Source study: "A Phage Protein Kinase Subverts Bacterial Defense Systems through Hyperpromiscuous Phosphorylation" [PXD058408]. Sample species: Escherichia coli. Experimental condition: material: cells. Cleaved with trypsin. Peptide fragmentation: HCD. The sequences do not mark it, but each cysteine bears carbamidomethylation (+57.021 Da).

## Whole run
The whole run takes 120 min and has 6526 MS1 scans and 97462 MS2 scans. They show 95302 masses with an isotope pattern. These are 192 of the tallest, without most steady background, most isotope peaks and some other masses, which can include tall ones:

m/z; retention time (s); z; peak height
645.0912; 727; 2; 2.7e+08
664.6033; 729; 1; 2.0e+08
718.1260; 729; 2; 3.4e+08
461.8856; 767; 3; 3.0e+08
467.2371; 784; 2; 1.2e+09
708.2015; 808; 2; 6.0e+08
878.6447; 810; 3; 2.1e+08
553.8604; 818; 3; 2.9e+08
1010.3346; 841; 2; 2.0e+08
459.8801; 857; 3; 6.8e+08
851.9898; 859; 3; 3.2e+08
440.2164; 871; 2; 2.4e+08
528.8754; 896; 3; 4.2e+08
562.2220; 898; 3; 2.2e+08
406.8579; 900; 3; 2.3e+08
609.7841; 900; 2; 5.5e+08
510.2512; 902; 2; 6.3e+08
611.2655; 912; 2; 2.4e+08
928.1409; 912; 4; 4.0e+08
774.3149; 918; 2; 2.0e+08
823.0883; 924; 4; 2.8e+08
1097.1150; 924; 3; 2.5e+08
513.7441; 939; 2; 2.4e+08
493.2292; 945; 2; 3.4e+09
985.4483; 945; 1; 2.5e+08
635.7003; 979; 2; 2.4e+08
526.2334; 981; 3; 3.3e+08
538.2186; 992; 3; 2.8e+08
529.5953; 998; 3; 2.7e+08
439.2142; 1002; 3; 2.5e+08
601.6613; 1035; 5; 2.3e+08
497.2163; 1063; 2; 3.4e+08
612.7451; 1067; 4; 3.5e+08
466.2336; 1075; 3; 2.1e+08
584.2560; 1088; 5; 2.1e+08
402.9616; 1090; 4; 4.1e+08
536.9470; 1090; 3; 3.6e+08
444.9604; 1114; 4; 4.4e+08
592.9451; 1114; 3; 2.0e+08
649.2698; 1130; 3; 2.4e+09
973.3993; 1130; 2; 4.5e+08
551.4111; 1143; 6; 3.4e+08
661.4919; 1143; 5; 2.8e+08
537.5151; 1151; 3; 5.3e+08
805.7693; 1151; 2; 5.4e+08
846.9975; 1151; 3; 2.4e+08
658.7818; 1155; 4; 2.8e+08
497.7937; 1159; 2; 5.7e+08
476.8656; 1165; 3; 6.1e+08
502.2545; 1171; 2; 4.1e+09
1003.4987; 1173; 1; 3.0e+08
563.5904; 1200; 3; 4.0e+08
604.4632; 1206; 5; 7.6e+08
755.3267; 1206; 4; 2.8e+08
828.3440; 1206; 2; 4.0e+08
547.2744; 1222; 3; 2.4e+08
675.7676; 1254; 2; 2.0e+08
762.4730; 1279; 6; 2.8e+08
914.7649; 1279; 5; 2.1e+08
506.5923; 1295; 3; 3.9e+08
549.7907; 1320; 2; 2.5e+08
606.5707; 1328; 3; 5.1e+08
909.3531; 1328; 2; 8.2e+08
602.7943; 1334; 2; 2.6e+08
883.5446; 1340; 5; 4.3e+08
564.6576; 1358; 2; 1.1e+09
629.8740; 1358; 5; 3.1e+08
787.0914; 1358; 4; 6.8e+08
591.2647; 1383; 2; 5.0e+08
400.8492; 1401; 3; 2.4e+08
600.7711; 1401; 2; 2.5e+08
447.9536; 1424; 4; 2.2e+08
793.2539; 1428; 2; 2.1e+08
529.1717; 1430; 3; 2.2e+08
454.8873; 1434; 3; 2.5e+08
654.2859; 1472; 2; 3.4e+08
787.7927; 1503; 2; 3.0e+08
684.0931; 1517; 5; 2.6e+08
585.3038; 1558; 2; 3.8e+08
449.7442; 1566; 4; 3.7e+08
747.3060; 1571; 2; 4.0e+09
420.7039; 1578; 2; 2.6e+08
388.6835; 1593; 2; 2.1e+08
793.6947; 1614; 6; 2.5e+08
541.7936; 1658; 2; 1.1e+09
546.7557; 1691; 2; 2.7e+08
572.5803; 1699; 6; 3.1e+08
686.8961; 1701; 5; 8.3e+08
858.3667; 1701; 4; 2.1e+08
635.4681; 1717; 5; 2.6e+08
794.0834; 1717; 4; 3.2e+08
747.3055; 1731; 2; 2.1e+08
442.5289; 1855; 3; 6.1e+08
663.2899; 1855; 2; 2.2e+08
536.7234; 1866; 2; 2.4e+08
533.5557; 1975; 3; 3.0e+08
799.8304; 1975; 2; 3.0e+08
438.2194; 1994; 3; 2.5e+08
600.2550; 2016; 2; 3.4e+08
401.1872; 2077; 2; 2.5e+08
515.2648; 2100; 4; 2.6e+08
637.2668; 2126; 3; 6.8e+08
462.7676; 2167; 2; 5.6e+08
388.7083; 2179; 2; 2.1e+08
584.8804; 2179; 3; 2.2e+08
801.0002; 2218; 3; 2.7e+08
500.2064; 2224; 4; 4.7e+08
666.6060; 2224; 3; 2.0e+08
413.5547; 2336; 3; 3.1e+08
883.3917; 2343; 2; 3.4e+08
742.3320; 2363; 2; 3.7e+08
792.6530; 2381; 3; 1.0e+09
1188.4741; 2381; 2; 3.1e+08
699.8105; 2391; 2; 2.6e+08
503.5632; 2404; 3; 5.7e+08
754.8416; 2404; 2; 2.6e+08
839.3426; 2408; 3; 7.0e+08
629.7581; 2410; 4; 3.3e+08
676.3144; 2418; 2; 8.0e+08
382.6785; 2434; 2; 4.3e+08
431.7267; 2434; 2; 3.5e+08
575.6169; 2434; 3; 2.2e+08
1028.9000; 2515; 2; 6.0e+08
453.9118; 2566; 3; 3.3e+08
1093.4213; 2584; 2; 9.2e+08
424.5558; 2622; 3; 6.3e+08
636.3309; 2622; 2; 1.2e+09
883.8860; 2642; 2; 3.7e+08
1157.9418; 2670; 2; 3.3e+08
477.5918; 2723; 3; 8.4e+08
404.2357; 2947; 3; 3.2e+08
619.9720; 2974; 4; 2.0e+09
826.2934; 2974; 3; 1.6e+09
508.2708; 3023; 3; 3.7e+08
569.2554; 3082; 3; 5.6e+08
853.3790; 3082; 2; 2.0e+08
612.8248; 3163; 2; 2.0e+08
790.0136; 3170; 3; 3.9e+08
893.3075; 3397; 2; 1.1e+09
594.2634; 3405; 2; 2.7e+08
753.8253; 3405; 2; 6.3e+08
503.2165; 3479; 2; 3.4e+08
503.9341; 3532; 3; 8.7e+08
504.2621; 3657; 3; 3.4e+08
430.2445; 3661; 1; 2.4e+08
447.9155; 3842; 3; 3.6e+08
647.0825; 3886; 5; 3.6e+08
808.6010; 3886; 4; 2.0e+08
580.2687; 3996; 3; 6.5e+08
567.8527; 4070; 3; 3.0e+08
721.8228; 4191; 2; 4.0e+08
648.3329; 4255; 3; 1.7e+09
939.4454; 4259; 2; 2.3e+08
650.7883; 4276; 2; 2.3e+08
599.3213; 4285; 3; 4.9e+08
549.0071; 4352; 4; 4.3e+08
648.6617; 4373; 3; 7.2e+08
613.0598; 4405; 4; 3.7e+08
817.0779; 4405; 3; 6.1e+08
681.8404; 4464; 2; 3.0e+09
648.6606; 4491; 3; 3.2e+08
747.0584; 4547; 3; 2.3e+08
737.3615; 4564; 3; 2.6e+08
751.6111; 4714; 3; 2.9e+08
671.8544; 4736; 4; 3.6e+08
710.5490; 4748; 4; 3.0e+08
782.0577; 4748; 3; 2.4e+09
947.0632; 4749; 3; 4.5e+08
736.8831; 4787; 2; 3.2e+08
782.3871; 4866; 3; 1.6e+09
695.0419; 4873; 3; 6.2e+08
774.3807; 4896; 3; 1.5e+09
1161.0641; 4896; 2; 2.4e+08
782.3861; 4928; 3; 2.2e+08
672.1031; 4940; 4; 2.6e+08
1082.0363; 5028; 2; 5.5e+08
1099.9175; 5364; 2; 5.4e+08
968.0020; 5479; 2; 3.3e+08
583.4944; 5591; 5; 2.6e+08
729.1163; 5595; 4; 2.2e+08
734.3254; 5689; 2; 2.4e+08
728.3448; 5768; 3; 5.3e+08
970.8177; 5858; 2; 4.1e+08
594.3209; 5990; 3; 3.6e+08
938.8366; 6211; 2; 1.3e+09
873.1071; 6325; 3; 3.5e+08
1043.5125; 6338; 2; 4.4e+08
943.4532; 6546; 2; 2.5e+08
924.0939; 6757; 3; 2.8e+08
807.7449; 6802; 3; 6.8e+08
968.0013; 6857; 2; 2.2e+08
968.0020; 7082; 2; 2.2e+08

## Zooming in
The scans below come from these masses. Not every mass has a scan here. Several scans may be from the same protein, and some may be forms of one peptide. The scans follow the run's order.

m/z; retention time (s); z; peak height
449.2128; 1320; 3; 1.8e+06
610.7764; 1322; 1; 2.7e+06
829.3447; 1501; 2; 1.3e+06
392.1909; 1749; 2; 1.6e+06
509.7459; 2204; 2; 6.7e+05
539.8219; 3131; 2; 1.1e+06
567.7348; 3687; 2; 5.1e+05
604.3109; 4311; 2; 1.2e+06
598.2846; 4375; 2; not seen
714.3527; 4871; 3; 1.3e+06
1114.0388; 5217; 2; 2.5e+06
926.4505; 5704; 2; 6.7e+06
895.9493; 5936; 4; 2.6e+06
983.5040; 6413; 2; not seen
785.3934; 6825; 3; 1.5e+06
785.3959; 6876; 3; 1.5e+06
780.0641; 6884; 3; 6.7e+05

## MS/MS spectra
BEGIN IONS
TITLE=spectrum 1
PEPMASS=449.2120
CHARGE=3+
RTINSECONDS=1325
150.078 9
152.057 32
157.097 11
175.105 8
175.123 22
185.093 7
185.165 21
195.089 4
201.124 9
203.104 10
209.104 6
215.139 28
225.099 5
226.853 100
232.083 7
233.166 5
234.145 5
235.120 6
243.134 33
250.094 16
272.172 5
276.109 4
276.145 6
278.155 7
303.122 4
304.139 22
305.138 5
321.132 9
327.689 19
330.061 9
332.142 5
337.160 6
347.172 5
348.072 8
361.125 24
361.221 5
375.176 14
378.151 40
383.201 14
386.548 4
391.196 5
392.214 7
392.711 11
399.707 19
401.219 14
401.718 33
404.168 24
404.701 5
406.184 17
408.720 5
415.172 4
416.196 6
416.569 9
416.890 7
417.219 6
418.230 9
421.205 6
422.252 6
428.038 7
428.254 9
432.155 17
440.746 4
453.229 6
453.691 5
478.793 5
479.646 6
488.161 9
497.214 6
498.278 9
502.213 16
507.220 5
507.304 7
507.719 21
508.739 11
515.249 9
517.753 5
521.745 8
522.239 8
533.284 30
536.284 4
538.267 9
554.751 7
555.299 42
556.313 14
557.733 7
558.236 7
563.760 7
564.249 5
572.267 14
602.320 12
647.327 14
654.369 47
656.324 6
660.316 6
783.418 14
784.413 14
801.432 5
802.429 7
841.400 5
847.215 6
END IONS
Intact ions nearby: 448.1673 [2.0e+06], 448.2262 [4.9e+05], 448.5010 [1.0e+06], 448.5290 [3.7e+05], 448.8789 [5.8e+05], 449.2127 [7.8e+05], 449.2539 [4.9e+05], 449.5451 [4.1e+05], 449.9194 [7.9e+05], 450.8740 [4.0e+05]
Candidate sequences:
* TTTSNGHNPFRN: 0.90
Annotated peaks: [(533.284, "y4"), (647.327, "y5"), (572.267, "y10^2"), (203.104, "b2"), (175.105, "a2"), (521.745, "y9^2"), (185.093, "b2-H2O"), (563.760, "y10-NH3^2"), (421.205, "y7^2"), (841.400, "y7")]

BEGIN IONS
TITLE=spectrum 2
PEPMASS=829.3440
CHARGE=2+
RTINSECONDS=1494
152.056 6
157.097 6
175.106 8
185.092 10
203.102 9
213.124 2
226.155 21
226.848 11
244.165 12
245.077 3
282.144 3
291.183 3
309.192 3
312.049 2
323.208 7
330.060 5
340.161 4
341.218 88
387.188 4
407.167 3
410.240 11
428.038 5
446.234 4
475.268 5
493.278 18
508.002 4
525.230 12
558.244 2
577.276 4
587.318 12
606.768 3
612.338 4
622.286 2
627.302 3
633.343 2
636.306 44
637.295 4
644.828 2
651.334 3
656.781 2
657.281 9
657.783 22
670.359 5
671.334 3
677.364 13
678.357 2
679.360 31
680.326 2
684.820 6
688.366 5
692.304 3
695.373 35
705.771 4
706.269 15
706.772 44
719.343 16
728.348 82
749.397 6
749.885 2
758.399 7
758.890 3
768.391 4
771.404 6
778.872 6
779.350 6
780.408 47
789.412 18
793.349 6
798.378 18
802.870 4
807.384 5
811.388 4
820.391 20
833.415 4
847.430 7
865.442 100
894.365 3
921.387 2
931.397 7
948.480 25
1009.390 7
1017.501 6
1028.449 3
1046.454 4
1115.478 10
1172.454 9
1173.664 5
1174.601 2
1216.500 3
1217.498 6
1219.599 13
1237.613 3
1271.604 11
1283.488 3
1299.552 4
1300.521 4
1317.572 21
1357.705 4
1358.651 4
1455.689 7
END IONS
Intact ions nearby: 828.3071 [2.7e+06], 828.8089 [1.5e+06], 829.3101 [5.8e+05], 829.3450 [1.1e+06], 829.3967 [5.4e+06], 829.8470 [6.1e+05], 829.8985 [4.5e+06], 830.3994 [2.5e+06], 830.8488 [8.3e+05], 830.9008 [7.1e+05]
Candidate sequences:
* GAAGTQYDDSN(deam)MGQNK: 0.90
Annotated peaks: [(1172.454, "y10"), (1009.390, "y9"), (577.276, "y5"), (446.234, "y4"), (1300.521, "y11"), (340.161, "b5-H2O"), (692.304, "y6"), (894.365, "y8"), (1283.488, "y11-NH3")]

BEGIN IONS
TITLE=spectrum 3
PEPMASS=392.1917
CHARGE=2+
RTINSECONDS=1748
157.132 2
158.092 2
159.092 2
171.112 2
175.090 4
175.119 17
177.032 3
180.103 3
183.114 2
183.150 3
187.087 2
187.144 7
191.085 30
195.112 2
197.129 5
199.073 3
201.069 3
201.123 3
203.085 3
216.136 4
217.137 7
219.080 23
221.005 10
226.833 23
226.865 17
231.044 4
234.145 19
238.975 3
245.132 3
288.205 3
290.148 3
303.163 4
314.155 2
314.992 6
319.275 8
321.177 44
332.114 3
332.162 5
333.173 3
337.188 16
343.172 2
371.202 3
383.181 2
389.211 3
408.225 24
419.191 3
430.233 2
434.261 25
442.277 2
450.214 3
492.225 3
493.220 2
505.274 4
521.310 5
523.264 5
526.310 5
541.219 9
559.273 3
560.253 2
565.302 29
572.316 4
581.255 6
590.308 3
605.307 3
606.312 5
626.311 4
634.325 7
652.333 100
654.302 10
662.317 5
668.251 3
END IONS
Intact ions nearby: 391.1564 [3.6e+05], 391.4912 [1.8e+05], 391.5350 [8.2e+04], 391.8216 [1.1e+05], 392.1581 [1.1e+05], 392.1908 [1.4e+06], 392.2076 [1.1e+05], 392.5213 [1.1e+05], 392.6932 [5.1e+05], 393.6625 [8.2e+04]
Candidate sequences:
* MSMISSK: 0.99
Annotated peaks: [(652.333, "y6"), (321.177, "y3"), (191.085, "a2"), (565.302, "y5"), (434.261, "y4"), (219.080, "b2"), (234.145, "y2"), (634.325, "y6-H2O"), (217.137, "internal MI-CO"), (332.162, "internal SMI"), (216.136, "y2-H2O"), (303.163, "y3-H2O"), (201.123, "internal IS"), (245.132, "internal MI"), (201.069, "b2-H2O"), (183.114, "internal IS-H2O"), (383.181, "precursor-H2O^2"), (314.155, "internal SMI-H2O")]

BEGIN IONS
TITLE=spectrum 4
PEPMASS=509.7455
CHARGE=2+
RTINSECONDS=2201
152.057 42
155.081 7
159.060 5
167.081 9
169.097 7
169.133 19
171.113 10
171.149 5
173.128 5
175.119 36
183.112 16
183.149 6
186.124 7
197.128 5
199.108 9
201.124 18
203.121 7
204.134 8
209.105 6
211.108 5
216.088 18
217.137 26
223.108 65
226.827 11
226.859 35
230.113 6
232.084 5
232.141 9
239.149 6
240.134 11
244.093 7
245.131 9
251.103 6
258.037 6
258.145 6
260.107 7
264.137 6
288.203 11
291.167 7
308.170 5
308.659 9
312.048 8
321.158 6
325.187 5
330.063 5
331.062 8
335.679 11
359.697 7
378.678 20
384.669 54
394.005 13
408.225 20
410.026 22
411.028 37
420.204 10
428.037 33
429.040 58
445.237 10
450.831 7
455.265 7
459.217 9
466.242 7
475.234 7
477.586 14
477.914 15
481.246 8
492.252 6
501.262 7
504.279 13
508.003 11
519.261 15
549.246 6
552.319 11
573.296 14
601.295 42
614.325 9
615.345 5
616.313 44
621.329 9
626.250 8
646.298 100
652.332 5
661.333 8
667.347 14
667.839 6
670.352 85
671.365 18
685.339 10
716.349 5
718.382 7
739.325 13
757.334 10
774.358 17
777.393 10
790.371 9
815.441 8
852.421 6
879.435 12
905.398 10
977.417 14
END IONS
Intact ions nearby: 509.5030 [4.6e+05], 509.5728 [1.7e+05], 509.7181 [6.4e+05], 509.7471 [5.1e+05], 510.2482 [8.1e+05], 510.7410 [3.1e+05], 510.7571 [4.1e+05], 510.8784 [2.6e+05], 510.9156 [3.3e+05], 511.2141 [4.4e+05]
Candidate sequences:
* IMQPEGMGR: 0.99
Annotated peaks: [(646.298, "y6"), (175.119, "y1"), (217.137, "a2"), (378.678, "y7-H2O^2"), (774.358, "y7"), (420.204, "y4"), (757.334, "y7-NH3"), (905.398, "y8"), (232.141, "y2"), (245.131, "b2"), (549.246, "y5")]

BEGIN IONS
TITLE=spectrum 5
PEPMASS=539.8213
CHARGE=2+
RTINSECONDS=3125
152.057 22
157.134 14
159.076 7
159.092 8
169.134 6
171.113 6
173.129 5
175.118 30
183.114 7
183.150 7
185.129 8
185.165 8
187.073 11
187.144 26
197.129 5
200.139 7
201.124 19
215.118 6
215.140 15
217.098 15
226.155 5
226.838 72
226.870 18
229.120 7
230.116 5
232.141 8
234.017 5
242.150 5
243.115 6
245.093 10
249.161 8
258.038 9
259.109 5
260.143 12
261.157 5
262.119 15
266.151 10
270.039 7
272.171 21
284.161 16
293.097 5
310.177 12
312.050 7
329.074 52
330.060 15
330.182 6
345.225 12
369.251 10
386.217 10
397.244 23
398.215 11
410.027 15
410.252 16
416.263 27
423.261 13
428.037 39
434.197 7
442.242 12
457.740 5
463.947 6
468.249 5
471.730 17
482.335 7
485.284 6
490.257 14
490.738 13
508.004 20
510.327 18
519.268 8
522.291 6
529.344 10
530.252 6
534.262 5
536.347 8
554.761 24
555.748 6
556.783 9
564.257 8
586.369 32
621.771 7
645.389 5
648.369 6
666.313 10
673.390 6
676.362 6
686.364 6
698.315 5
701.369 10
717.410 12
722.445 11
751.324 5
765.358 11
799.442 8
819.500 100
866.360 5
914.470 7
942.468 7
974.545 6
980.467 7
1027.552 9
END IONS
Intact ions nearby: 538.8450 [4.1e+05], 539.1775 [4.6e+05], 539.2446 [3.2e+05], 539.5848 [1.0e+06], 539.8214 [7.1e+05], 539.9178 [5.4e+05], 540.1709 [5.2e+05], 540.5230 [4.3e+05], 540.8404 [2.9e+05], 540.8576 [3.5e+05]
Candidate sequences:
* MKPSVILYK: 0.90
Annotated peaks: [(819.500, "y7"), (410.252, "y7^2"), (423.261, "y3"), (260.143, "b2"), (310.177, "y2"), (722.445, "y6"), (536.347, "y4"), (243.115, "b2-NH3")]

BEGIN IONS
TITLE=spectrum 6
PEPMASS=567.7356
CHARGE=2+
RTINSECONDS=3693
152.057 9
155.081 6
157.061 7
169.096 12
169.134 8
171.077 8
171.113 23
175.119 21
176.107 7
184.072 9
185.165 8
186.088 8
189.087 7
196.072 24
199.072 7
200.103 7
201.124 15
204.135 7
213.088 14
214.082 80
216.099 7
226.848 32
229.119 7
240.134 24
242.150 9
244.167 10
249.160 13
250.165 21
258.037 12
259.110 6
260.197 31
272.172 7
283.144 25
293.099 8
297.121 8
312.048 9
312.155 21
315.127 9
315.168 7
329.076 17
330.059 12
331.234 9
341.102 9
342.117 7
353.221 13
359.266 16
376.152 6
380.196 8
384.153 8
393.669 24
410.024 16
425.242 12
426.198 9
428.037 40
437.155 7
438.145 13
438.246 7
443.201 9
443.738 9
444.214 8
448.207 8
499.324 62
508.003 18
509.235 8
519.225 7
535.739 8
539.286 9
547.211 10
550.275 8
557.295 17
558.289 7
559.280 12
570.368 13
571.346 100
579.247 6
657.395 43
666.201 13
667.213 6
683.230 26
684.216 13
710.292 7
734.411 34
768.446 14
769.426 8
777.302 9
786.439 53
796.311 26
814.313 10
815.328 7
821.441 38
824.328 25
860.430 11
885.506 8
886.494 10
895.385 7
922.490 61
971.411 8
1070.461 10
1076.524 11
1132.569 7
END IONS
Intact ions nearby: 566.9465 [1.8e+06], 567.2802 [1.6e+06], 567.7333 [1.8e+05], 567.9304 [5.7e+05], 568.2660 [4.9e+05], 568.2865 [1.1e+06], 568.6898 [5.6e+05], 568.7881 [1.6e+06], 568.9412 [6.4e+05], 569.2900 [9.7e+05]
Candidate sequences:
* YFNMMDEGK: 0.90
Annotated peaks: [(283.144, "a2"), (824.328, "y7"), (971.411, "y8"), (448.207, "y4"), (315.168, "y3-H2O"), (204.135, "y2"), (710.292, "y6"), (579.247, "y5")]

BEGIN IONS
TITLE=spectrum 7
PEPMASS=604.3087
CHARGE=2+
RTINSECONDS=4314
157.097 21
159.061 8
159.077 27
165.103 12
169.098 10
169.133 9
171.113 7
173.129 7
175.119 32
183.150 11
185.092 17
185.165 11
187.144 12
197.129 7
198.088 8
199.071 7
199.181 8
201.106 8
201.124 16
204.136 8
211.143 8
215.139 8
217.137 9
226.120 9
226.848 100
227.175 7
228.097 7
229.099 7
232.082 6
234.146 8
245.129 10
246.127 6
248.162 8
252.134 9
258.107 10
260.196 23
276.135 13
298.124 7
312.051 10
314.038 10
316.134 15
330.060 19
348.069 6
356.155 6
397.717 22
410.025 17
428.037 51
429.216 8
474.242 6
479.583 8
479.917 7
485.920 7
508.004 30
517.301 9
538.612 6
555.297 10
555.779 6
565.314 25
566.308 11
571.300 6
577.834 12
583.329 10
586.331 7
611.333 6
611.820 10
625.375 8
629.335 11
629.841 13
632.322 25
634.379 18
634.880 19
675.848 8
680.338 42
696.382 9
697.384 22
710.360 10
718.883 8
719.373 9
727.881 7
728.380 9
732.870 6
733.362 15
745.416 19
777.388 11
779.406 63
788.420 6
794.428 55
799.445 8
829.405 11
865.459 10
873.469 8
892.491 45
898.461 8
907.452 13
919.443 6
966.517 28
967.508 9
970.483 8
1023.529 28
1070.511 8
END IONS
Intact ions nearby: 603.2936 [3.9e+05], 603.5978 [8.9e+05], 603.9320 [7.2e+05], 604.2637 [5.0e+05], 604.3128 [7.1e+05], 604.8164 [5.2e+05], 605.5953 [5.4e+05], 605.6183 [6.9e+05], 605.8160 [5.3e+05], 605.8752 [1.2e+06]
Candidate sequences:
* SPMLVDYVQR: 0.99
Annotated peaks: [(779.406, "y6"), (892.491, "y7"), (680.338, "y5"), (175.119, "y1"), (1023.529, "y8"), (565.314, "y4"), (157.097, "a2"), (185.092, "b2"), (316.134, "b3"), (429.216, "b4"), (298.124, "b3-H2O")]

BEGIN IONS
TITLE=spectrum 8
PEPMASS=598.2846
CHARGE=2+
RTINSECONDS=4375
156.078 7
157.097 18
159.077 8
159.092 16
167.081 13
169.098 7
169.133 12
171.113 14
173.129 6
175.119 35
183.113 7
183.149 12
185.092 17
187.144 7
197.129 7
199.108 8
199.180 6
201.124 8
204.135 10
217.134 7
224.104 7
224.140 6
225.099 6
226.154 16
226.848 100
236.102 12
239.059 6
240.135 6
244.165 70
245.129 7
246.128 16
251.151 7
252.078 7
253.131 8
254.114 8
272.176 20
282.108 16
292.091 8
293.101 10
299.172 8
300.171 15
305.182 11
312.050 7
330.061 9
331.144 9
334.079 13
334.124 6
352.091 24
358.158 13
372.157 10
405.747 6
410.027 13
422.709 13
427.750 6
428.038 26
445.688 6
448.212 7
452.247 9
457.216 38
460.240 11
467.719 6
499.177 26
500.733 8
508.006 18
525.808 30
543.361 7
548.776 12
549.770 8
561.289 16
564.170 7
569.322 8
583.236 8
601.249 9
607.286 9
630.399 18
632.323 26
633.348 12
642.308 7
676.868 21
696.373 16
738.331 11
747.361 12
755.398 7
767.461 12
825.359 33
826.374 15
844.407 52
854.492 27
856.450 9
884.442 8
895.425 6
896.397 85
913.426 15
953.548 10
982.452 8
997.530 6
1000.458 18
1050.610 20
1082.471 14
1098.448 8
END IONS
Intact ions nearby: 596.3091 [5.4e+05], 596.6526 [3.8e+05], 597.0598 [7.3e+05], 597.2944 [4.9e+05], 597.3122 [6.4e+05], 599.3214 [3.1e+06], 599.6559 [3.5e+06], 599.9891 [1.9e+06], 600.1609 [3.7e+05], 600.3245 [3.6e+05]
Candidate sequences:
* IWASMTAMER: 0.95
Annotated peaks: [(896.397, "y8"), (175.119, "y1"), (825.359, "y7"), (272.176, "a2"), (159.092, "imm(W)"), (300.171, "b2"), (1082.471, "y9"), (738.331, "y6"), (607.286, "y5")]

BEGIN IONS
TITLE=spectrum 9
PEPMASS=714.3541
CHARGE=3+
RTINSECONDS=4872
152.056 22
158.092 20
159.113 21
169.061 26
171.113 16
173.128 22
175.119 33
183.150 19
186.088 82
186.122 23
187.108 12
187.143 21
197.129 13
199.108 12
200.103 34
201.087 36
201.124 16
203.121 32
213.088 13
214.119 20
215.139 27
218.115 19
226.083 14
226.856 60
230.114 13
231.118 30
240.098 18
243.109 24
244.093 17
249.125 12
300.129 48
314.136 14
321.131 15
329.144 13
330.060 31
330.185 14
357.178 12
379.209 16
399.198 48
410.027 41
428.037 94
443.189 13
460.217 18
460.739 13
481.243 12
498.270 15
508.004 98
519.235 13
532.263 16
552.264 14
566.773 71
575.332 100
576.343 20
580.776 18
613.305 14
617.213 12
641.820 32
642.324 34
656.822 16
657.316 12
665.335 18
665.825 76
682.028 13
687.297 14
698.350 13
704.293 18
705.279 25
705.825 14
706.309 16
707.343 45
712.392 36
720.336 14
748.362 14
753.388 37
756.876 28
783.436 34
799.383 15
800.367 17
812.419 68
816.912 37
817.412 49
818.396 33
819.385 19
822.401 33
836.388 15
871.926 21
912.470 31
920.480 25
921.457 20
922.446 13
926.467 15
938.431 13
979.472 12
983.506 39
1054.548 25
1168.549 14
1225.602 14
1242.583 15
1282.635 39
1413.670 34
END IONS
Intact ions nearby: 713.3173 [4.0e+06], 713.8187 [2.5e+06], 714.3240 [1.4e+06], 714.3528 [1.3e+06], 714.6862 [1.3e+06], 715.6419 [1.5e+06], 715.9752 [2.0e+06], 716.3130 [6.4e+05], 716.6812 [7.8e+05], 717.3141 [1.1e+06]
Candidate sequences:
* NANVVMVMGGNAAEAHPVGFR: 0.99
Annotated peaks: [(575.332, "y5"), (186.088, "b2"), (300.129, "b3"), (399.198, "b4"), (707.343, "y14^2"), (983.506, "y9"), (1282.635, "y13"), (712.392, "y6"), (783.436, "y7"), (1413.670, "y14"), (642.324, "y13^2 isotope"), (175.119, "y1"), (822.401, "y16^2"), (641.820, "y13^2"), (912.470, "y8"), (756.876, "y15^2"), (169.061, "b2-NH3"), (1054.548, "y10"), (243.109, "internal GNA"), (871.926, "y17^2"), (158.092, "a2"), (921.457, "y18^2"), (379.209, "y3"), (498.270, "b5"), (330.185, "internal VVM"), (1225.602, "y12"), (748.362, "y15-NH3^2"), (613.305, "y12^2"), (481.243, "b5-NH3")]

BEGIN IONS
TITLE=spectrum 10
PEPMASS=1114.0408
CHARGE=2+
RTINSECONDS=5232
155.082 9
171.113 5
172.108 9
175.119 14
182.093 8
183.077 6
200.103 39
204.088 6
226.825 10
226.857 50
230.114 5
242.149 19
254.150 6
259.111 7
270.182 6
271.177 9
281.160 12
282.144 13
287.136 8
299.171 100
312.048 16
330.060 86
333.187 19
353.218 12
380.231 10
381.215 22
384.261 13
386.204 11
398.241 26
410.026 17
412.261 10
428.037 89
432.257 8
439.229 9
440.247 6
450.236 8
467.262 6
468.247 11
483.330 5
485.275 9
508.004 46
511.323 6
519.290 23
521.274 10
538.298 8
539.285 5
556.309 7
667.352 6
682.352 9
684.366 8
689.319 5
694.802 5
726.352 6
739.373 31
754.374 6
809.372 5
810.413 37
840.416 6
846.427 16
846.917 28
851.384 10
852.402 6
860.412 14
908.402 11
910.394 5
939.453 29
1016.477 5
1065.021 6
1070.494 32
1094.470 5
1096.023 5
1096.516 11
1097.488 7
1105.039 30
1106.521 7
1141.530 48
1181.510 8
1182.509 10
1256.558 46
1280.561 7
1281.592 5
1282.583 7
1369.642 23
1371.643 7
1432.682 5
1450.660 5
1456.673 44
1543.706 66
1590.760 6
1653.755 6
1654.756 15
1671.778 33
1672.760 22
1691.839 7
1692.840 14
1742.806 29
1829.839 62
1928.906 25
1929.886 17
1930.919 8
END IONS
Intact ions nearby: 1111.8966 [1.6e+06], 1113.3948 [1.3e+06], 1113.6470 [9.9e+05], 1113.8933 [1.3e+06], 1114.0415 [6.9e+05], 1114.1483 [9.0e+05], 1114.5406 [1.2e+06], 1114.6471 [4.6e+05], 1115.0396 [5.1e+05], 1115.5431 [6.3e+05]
Candidate sequences:
* QAVVSAQSSLDAMEAGYSVGTR: 0.99
Annotated peaks: [(299.171, "b3"), (1543.706, "y15"), (1829.839, "y18"), (1141.530, "y11"), (1256.558, "y12"), (1456.673, "y14"), (200.103, "b2"), (810.413, "y8"), (1671.778, "y16"), (1070.494, "y10"), (739.373, "y7"), (1105.039, "precursor-H2O^2"), (1742.806, "y17"), (939.453, "y9"), (398.241, "b4"), (1928.906, "y19"), (519.290, "y5"), (1369.642, "y13"), (381.215, "b4-NH3"), (333.187, "y3"), (175.119, "y1"), (282.144, "b3-NH3"), (281.160, "b3-H2O"), (468.247, "b5-NH3"), (386.204, "internal VSAQ"), (380.231, "b4-H2O"), (271.177, "a3"), (172.108, "a2"), (485.275, "b5"), (682.352, "y6"), (684.366, "b7"), (538.298, "b6-H2O"), (432.257, "y4"), (182.093, "b2-H2O"), (287.136, "internal SAQ"), (556.309, "b6"), (1653.755, "y16-H2O"), (270.182, "internal AVV"), (754.374, "b8-NH3"), (467.262, "b5-H2O"), (183.077, "b2-NH3"), (840.416, "b9-H2O"), (539.285, "b6-NH3"), (171.113, "internal AV")]

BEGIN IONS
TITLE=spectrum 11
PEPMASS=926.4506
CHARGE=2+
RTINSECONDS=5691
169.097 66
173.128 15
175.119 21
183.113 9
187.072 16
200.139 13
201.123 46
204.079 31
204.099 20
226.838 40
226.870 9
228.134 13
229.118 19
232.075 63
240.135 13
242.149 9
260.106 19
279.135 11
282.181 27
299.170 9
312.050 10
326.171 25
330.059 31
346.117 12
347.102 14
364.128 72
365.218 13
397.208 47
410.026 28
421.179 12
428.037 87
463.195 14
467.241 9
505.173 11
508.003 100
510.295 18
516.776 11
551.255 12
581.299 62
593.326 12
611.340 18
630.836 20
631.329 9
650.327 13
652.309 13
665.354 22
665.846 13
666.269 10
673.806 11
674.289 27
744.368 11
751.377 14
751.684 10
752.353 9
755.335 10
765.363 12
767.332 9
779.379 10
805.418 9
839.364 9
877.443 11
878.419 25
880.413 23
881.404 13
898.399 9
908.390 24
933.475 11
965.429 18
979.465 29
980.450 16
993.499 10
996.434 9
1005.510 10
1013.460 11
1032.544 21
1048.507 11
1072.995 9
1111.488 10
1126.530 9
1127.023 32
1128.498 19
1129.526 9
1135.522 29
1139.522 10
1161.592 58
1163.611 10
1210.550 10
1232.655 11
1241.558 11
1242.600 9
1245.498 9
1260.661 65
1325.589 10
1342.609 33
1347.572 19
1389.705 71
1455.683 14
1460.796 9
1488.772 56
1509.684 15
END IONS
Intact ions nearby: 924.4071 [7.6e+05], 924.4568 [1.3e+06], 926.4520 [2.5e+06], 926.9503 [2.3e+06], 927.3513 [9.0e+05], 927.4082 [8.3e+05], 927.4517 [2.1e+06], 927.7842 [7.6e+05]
Candidate sequences:
* IFDYALEQAGNPDRSR: 0.30
Annotated peaks: [(175.119, "y1"), (744.368, "y6"), (1242.600, "y11"), (1129.526, "y10")]

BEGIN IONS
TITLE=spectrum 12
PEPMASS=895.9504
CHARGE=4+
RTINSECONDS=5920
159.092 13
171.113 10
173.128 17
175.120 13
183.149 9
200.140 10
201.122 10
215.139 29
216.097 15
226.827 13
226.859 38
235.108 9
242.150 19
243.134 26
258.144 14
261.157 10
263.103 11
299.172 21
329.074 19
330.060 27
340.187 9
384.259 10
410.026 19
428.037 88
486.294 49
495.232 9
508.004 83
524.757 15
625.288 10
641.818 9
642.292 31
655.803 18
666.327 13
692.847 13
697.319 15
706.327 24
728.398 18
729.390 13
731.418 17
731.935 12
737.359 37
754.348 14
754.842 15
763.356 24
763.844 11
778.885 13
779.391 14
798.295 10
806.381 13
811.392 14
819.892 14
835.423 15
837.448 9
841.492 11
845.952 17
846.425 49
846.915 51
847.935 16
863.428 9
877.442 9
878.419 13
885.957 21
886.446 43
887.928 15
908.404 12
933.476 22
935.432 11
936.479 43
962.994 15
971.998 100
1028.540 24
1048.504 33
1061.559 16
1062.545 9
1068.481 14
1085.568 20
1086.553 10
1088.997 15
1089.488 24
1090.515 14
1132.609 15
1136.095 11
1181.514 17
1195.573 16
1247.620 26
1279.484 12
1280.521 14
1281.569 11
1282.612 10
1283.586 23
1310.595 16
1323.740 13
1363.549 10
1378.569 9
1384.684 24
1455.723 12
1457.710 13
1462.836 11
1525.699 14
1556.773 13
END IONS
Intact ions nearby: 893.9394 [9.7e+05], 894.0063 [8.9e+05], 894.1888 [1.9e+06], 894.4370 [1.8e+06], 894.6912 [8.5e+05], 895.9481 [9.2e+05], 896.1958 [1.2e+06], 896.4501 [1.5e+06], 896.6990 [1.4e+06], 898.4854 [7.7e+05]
Candidate sequences:
* IENATHAPVDFDTNIATTITAHDAGYINQPLEK: 0.99
Annotated peaks: [(971.998, "y18^2"), (486.294, "y4"), (936.479, "y17^2"), (737.359, "b7"), (1048.504, "b10"), (215.139, "a2"), (243.134, "b2"), (1247.620, "y11"), (1384.684, "y12"), (706.327, "b13^2"), (1028.540, "y19^2"), (763.356, "b14^2"), (933.476, "b9"), (299.172, "y5-NH3^2"), (885.957, "y16^2"), (1085.568, "y20^2"), (655.803, "b12^2"), (728.398, "y6"), (1195.573, "b11"), (1310.595, "b12"), (1061.559, "y9"), (754.842, "b14-NH3^2"), (524.757, "b10^2"), (835.423, "y15^2"), (1132.609, "y10"), (697.319, "b13-H2O^2"), (216.097, "internal TN"), (962.994, "y18-H2O^2"), (819.892, "b15^2"), (1525.699, "b14"), (754.348, "b14-H2O^2"), (779.391, "y14^2 isotope"), (1090.515, "b21-NH3^2"), (258.144, "y2-H2O"), (811.392, "b15-NH3^2"), (692.847, "y12^2"), (778.885, "y14^2"), (666.327, "b6"), (1556.773, "y14"), (1455.723, "y13"), (263.103, "internal DF"), (841.492, "y7"), (1136.095, "y21^2"), (1282.612, "a12"), (235.108, "internal DF-CO"), (340.187, "internal PLE"), (877.442, "y16-NH3^2")]

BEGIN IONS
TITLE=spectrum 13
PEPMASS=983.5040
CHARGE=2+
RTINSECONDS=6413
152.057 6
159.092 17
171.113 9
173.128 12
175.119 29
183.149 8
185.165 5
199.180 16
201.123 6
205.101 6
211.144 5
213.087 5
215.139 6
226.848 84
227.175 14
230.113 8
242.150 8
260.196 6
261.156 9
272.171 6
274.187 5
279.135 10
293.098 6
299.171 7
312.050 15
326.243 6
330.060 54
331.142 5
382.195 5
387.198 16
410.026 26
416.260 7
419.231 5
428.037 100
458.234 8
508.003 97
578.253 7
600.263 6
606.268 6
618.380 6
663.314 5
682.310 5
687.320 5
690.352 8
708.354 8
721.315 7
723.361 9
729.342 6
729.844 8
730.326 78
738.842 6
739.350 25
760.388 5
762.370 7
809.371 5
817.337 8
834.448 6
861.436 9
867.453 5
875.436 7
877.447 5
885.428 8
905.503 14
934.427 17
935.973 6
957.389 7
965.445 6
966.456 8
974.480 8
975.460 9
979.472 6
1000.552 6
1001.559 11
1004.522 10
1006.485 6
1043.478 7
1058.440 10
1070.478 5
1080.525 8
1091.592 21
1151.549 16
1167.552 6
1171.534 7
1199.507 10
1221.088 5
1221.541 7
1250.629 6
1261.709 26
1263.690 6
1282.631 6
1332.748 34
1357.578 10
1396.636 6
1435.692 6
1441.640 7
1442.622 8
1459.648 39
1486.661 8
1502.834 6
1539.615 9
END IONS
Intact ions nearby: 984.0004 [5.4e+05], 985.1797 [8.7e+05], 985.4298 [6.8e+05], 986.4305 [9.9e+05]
Candidate sequences:
* TMACGIAGLSVATDSLSAIK: 0.90
Annotated peaks: [(1332.748, "y14"), (1261.709, "y13"), (1091.592, "y11"), (905.503, "y9"), (974.480, "precursor-H2O^2"), (1502.834, "y16"), (260.196, "y2"), (205.101, "a2"), (618.380, "y6"), (834.448, "y8"), (867.453, "y18^2")]

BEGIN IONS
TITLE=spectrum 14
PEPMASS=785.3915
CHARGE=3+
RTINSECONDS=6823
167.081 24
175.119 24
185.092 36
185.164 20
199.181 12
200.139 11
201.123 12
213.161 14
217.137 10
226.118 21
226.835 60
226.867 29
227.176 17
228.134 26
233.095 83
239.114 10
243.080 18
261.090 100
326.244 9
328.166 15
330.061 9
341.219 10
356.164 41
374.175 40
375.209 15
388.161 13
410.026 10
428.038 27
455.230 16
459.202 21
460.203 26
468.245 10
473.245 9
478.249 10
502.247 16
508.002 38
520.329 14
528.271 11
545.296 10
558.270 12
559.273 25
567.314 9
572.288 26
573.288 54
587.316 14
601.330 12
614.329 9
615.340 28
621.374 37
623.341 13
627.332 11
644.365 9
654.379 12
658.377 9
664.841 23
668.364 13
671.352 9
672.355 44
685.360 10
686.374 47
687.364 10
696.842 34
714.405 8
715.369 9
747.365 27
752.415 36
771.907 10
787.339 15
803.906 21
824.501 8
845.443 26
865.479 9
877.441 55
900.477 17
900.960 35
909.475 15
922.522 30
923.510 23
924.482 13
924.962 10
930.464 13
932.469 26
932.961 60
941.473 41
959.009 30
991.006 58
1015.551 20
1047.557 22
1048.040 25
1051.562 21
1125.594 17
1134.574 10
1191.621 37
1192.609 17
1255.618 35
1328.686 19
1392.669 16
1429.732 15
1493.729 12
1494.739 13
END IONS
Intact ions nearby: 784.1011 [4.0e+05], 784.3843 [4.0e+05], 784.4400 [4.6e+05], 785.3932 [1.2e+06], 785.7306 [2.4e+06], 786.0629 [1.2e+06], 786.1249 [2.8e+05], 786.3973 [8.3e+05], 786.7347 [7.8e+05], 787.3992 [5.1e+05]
Candidate sequences:
* EMIVQFLTHGM(ox)EGLMTFVVR: 0.90
Annotated peaks: [(261.090, "b2"), (233.095, "a2"), (932.961, "y16-NH3^2"), (991.006, "y17^2"), (877.441, "y15^2"), (941.473, "y16^2"), (356.164, "b3-H2O"), (374.175, "b3"), (621.374, "y5"), (1191.621, "y11-CH4SO"), (752.415, "y6"), (1255.618, "y11"), (696.842, "y12^2"), (922.522, "y8"), (959.009, "y17-CH4SO^2"), (747.365, "y13^2"), (932.469, "y16-H2O^2"), (845.443, "y15-CH4SO^2"), (175.119, "y1"), (664.841, "y12-CH4SO^2"), (1047.557, "y18^2"), (1051.562, "y9"), (803.906, "y14^2"), (1015.551, "y18-CH4SO^2"), (1328.686, "y12-CH4SO"), (243.080, "b2-H2O"), (455.230, "b4-H2O"), (1392.669, "y12"), (1429.732, "y13-CH4SO"), (909.475, "y16-CH4SO^2"), (520.329, "y4"), (1494.739, "y13 isotope"), (1493.729, "y13"), (771.907, "y14-CH4SO^2"), (341.219, "internal IVQ"), (715.369, "y13-CH4SO^2"), (473.245, "b4")]

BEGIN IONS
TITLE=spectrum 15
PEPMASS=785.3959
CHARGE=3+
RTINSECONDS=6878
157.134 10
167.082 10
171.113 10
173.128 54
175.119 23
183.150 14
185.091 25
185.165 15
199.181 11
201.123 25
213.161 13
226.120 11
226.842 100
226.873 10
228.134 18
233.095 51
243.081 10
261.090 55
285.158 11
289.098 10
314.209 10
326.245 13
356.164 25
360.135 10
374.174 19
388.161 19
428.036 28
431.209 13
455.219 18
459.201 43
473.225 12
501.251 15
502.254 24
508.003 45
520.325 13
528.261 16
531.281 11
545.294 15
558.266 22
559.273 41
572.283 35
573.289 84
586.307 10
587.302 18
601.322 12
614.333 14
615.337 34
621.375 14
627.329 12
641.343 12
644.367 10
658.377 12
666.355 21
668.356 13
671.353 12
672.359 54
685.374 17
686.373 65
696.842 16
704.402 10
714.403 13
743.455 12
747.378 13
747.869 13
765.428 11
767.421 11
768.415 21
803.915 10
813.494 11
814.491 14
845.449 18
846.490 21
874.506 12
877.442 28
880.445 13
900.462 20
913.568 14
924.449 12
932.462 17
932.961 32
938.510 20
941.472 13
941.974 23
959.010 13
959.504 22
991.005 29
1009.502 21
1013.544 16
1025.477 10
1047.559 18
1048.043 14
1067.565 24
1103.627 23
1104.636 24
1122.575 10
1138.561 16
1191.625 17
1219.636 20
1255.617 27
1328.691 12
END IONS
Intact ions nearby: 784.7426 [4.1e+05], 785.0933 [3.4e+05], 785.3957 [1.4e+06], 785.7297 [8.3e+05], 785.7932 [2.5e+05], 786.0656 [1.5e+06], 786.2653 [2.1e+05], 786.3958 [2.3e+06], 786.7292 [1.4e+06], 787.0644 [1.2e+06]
Same precursor as scan 14. A modification may sit on another residue here, which would move the fragments between the two sites. Recurring here: that scan's y5, y11, y12^2, y14^2, y15^2, y16^2, y17^2 and y18^2.
Candidate sequences:
* EMIVQFLTHGMEGLM(ox)TFVVR: 0.99
Annotated peaks: [(261.090, "b2"), (233.095, "a2"), (932.961, "y16-NH3^2"), (991.005, "y17^2"), (877.442, "y15^2"), (1255.617, "y11"), (356.164, "b3-H2O"), (1067.565, "y9"), (175.119, "y1"), (941.974, "y16^2 isotope"), (959.504, "y17-CH4SO^2 isotope"), (768.415, "y6"), (938.510, "y8"), (374.174, "b3"), (845.449, "y15-CH4SO^2"), (1047.559, "y18^2"), (932.462, "y16-H2O^2"), (1191.625, "y11-CH4SO"), (1138.561, "b10-H2O"), (696.842, "y12^2"), (621.375, "y5"), (959.010, "y17-CH4SO^2"), (520.325, "y4"), (941.472, "y16^2"), (803.915, "y14^2"), (243.081, "b2-H2O")]

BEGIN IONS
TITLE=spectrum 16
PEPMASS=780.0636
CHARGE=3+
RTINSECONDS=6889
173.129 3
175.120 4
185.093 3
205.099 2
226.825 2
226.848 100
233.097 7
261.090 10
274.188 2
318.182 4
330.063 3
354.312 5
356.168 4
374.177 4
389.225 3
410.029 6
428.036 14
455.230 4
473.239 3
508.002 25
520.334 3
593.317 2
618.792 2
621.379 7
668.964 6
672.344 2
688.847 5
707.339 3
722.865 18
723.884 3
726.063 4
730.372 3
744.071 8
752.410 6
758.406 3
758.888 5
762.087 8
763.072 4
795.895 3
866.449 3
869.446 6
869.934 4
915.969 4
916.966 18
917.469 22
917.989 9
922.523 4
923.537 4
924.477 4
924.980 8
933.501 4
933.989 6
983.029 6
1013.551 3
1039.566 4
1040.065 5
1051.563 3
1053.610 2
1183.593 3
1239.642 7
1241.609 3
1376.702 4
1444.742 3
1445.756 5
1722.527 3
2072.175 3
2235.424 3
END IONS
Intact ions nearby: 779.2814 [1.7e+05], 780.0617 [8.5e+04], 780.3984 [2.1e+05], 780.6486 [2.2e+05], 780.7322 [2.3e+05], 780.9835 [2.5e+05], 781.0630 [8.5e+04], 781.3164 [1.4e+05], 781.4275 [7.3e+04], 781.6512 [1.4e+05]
Relative to scan 14, this peptide measures about 15.98 Da lighter. The peaks in common include scan 14's b3, b4, y1, y4, y5, y6, y8 and y9. Shifted by that mass, divided by the ion's charge: that scan's y11 to 1239.642, y12 to 1376.702, y12^2 to 688.847, y14^2 to 795.895, y15^2 to 869.446.
Candidate sequences:
* EMIVQFLTHGMEGLMTFVVR: 0.99
Annotated peaks: [(261.090, "b2"), (924.980, "y16-H2O^2 isotope"), (233.097, "a2"), (1239.642, "y11"), (621.379, "y5"), (869.446, "y15^2"), (752.410, "y6"), (1040.065, "y18^2 isotope"), (688.847, "y12^2"), (924.477, "y16-H2O^2"), (356.168, "b3-H2O"), (175.120, "y1"), (922.523, "y8"), (1376.702, "y12"), (374.177, "b3"), (1039.566, "y18^2"), (455.230, "b4-H2O"), (1051.563, "y9"), (795.895, "y14^2"), (473.239, "b4"), (520.334, "y4"), (730.372, "b6-H2O"), (274.188, "y2")]

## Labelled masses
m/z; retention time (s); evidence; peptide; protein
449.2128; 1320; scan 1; TTTSNGHNPFRN; tolC
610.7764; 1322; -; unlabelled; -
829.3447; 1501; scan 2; GAAGTQYDDSN(deam)MGQNK; tolC
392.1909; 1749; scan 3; MSMISSK; -
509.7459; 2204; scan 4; IMQPEGMGR; fdnG
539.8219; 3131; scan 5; MKPSVILYK; tkrA (or a close relative)
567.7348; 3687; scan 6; YFNMMDEGK; fdnG
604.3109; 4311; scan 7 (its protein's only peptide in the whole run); SPMLVDYVQR; galT (rests on one peptide)
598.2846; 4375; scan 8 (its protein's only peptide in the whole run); IWASMTAMER; betB (rests on one peptide)
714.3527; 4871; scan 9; NANVVMVMGGNAAEAHPVGFR; fdnG
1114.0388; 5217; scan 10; QAVVSAQSSLDAMEAGYSVGTR; tolC
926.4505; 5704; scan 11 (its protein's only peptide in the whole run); IFDYALEQAGNPDRSR (only a guess); yjjG, if the peptide is right (rests on one peptide)
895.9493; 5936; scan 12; IENATHAPVDFDTNIATTITAHDAGYINQPLEK; tdcE
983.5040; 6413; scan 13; TMACGIAGLSVATDSLSAIK; tdcE
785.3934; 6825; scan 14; EMIVQFLTHGM(ox)EGLMTFVVR; -
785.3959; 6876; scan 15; EMIVQFLTHGMEGLM(ox)TFVVR; -
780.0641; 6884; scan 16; EMIVQFLTHGMEGLMTFVVR; -

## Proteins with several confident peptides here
- Scans 1, 2 and 10: 3 peptides of Outer membrane protein TolC (tolC, P02930). These scans cover residues 290-305, 368-389 and 482-493 of its 493 residues.
- Scans 4, 6 and 9: 3 peptides of Formate dehydrogenase, nitrate-inducible, major subunit (fdnG, P24183). These scans cover residues 222-242, 540-548 and 826-834 of its 1015 residues.
- Scans 12 and 13: 2 peptides of PFL-like enzyme TdcE (tdcE, P42632). These scans cover residues 68-100 and 526-545 of its 764 residues.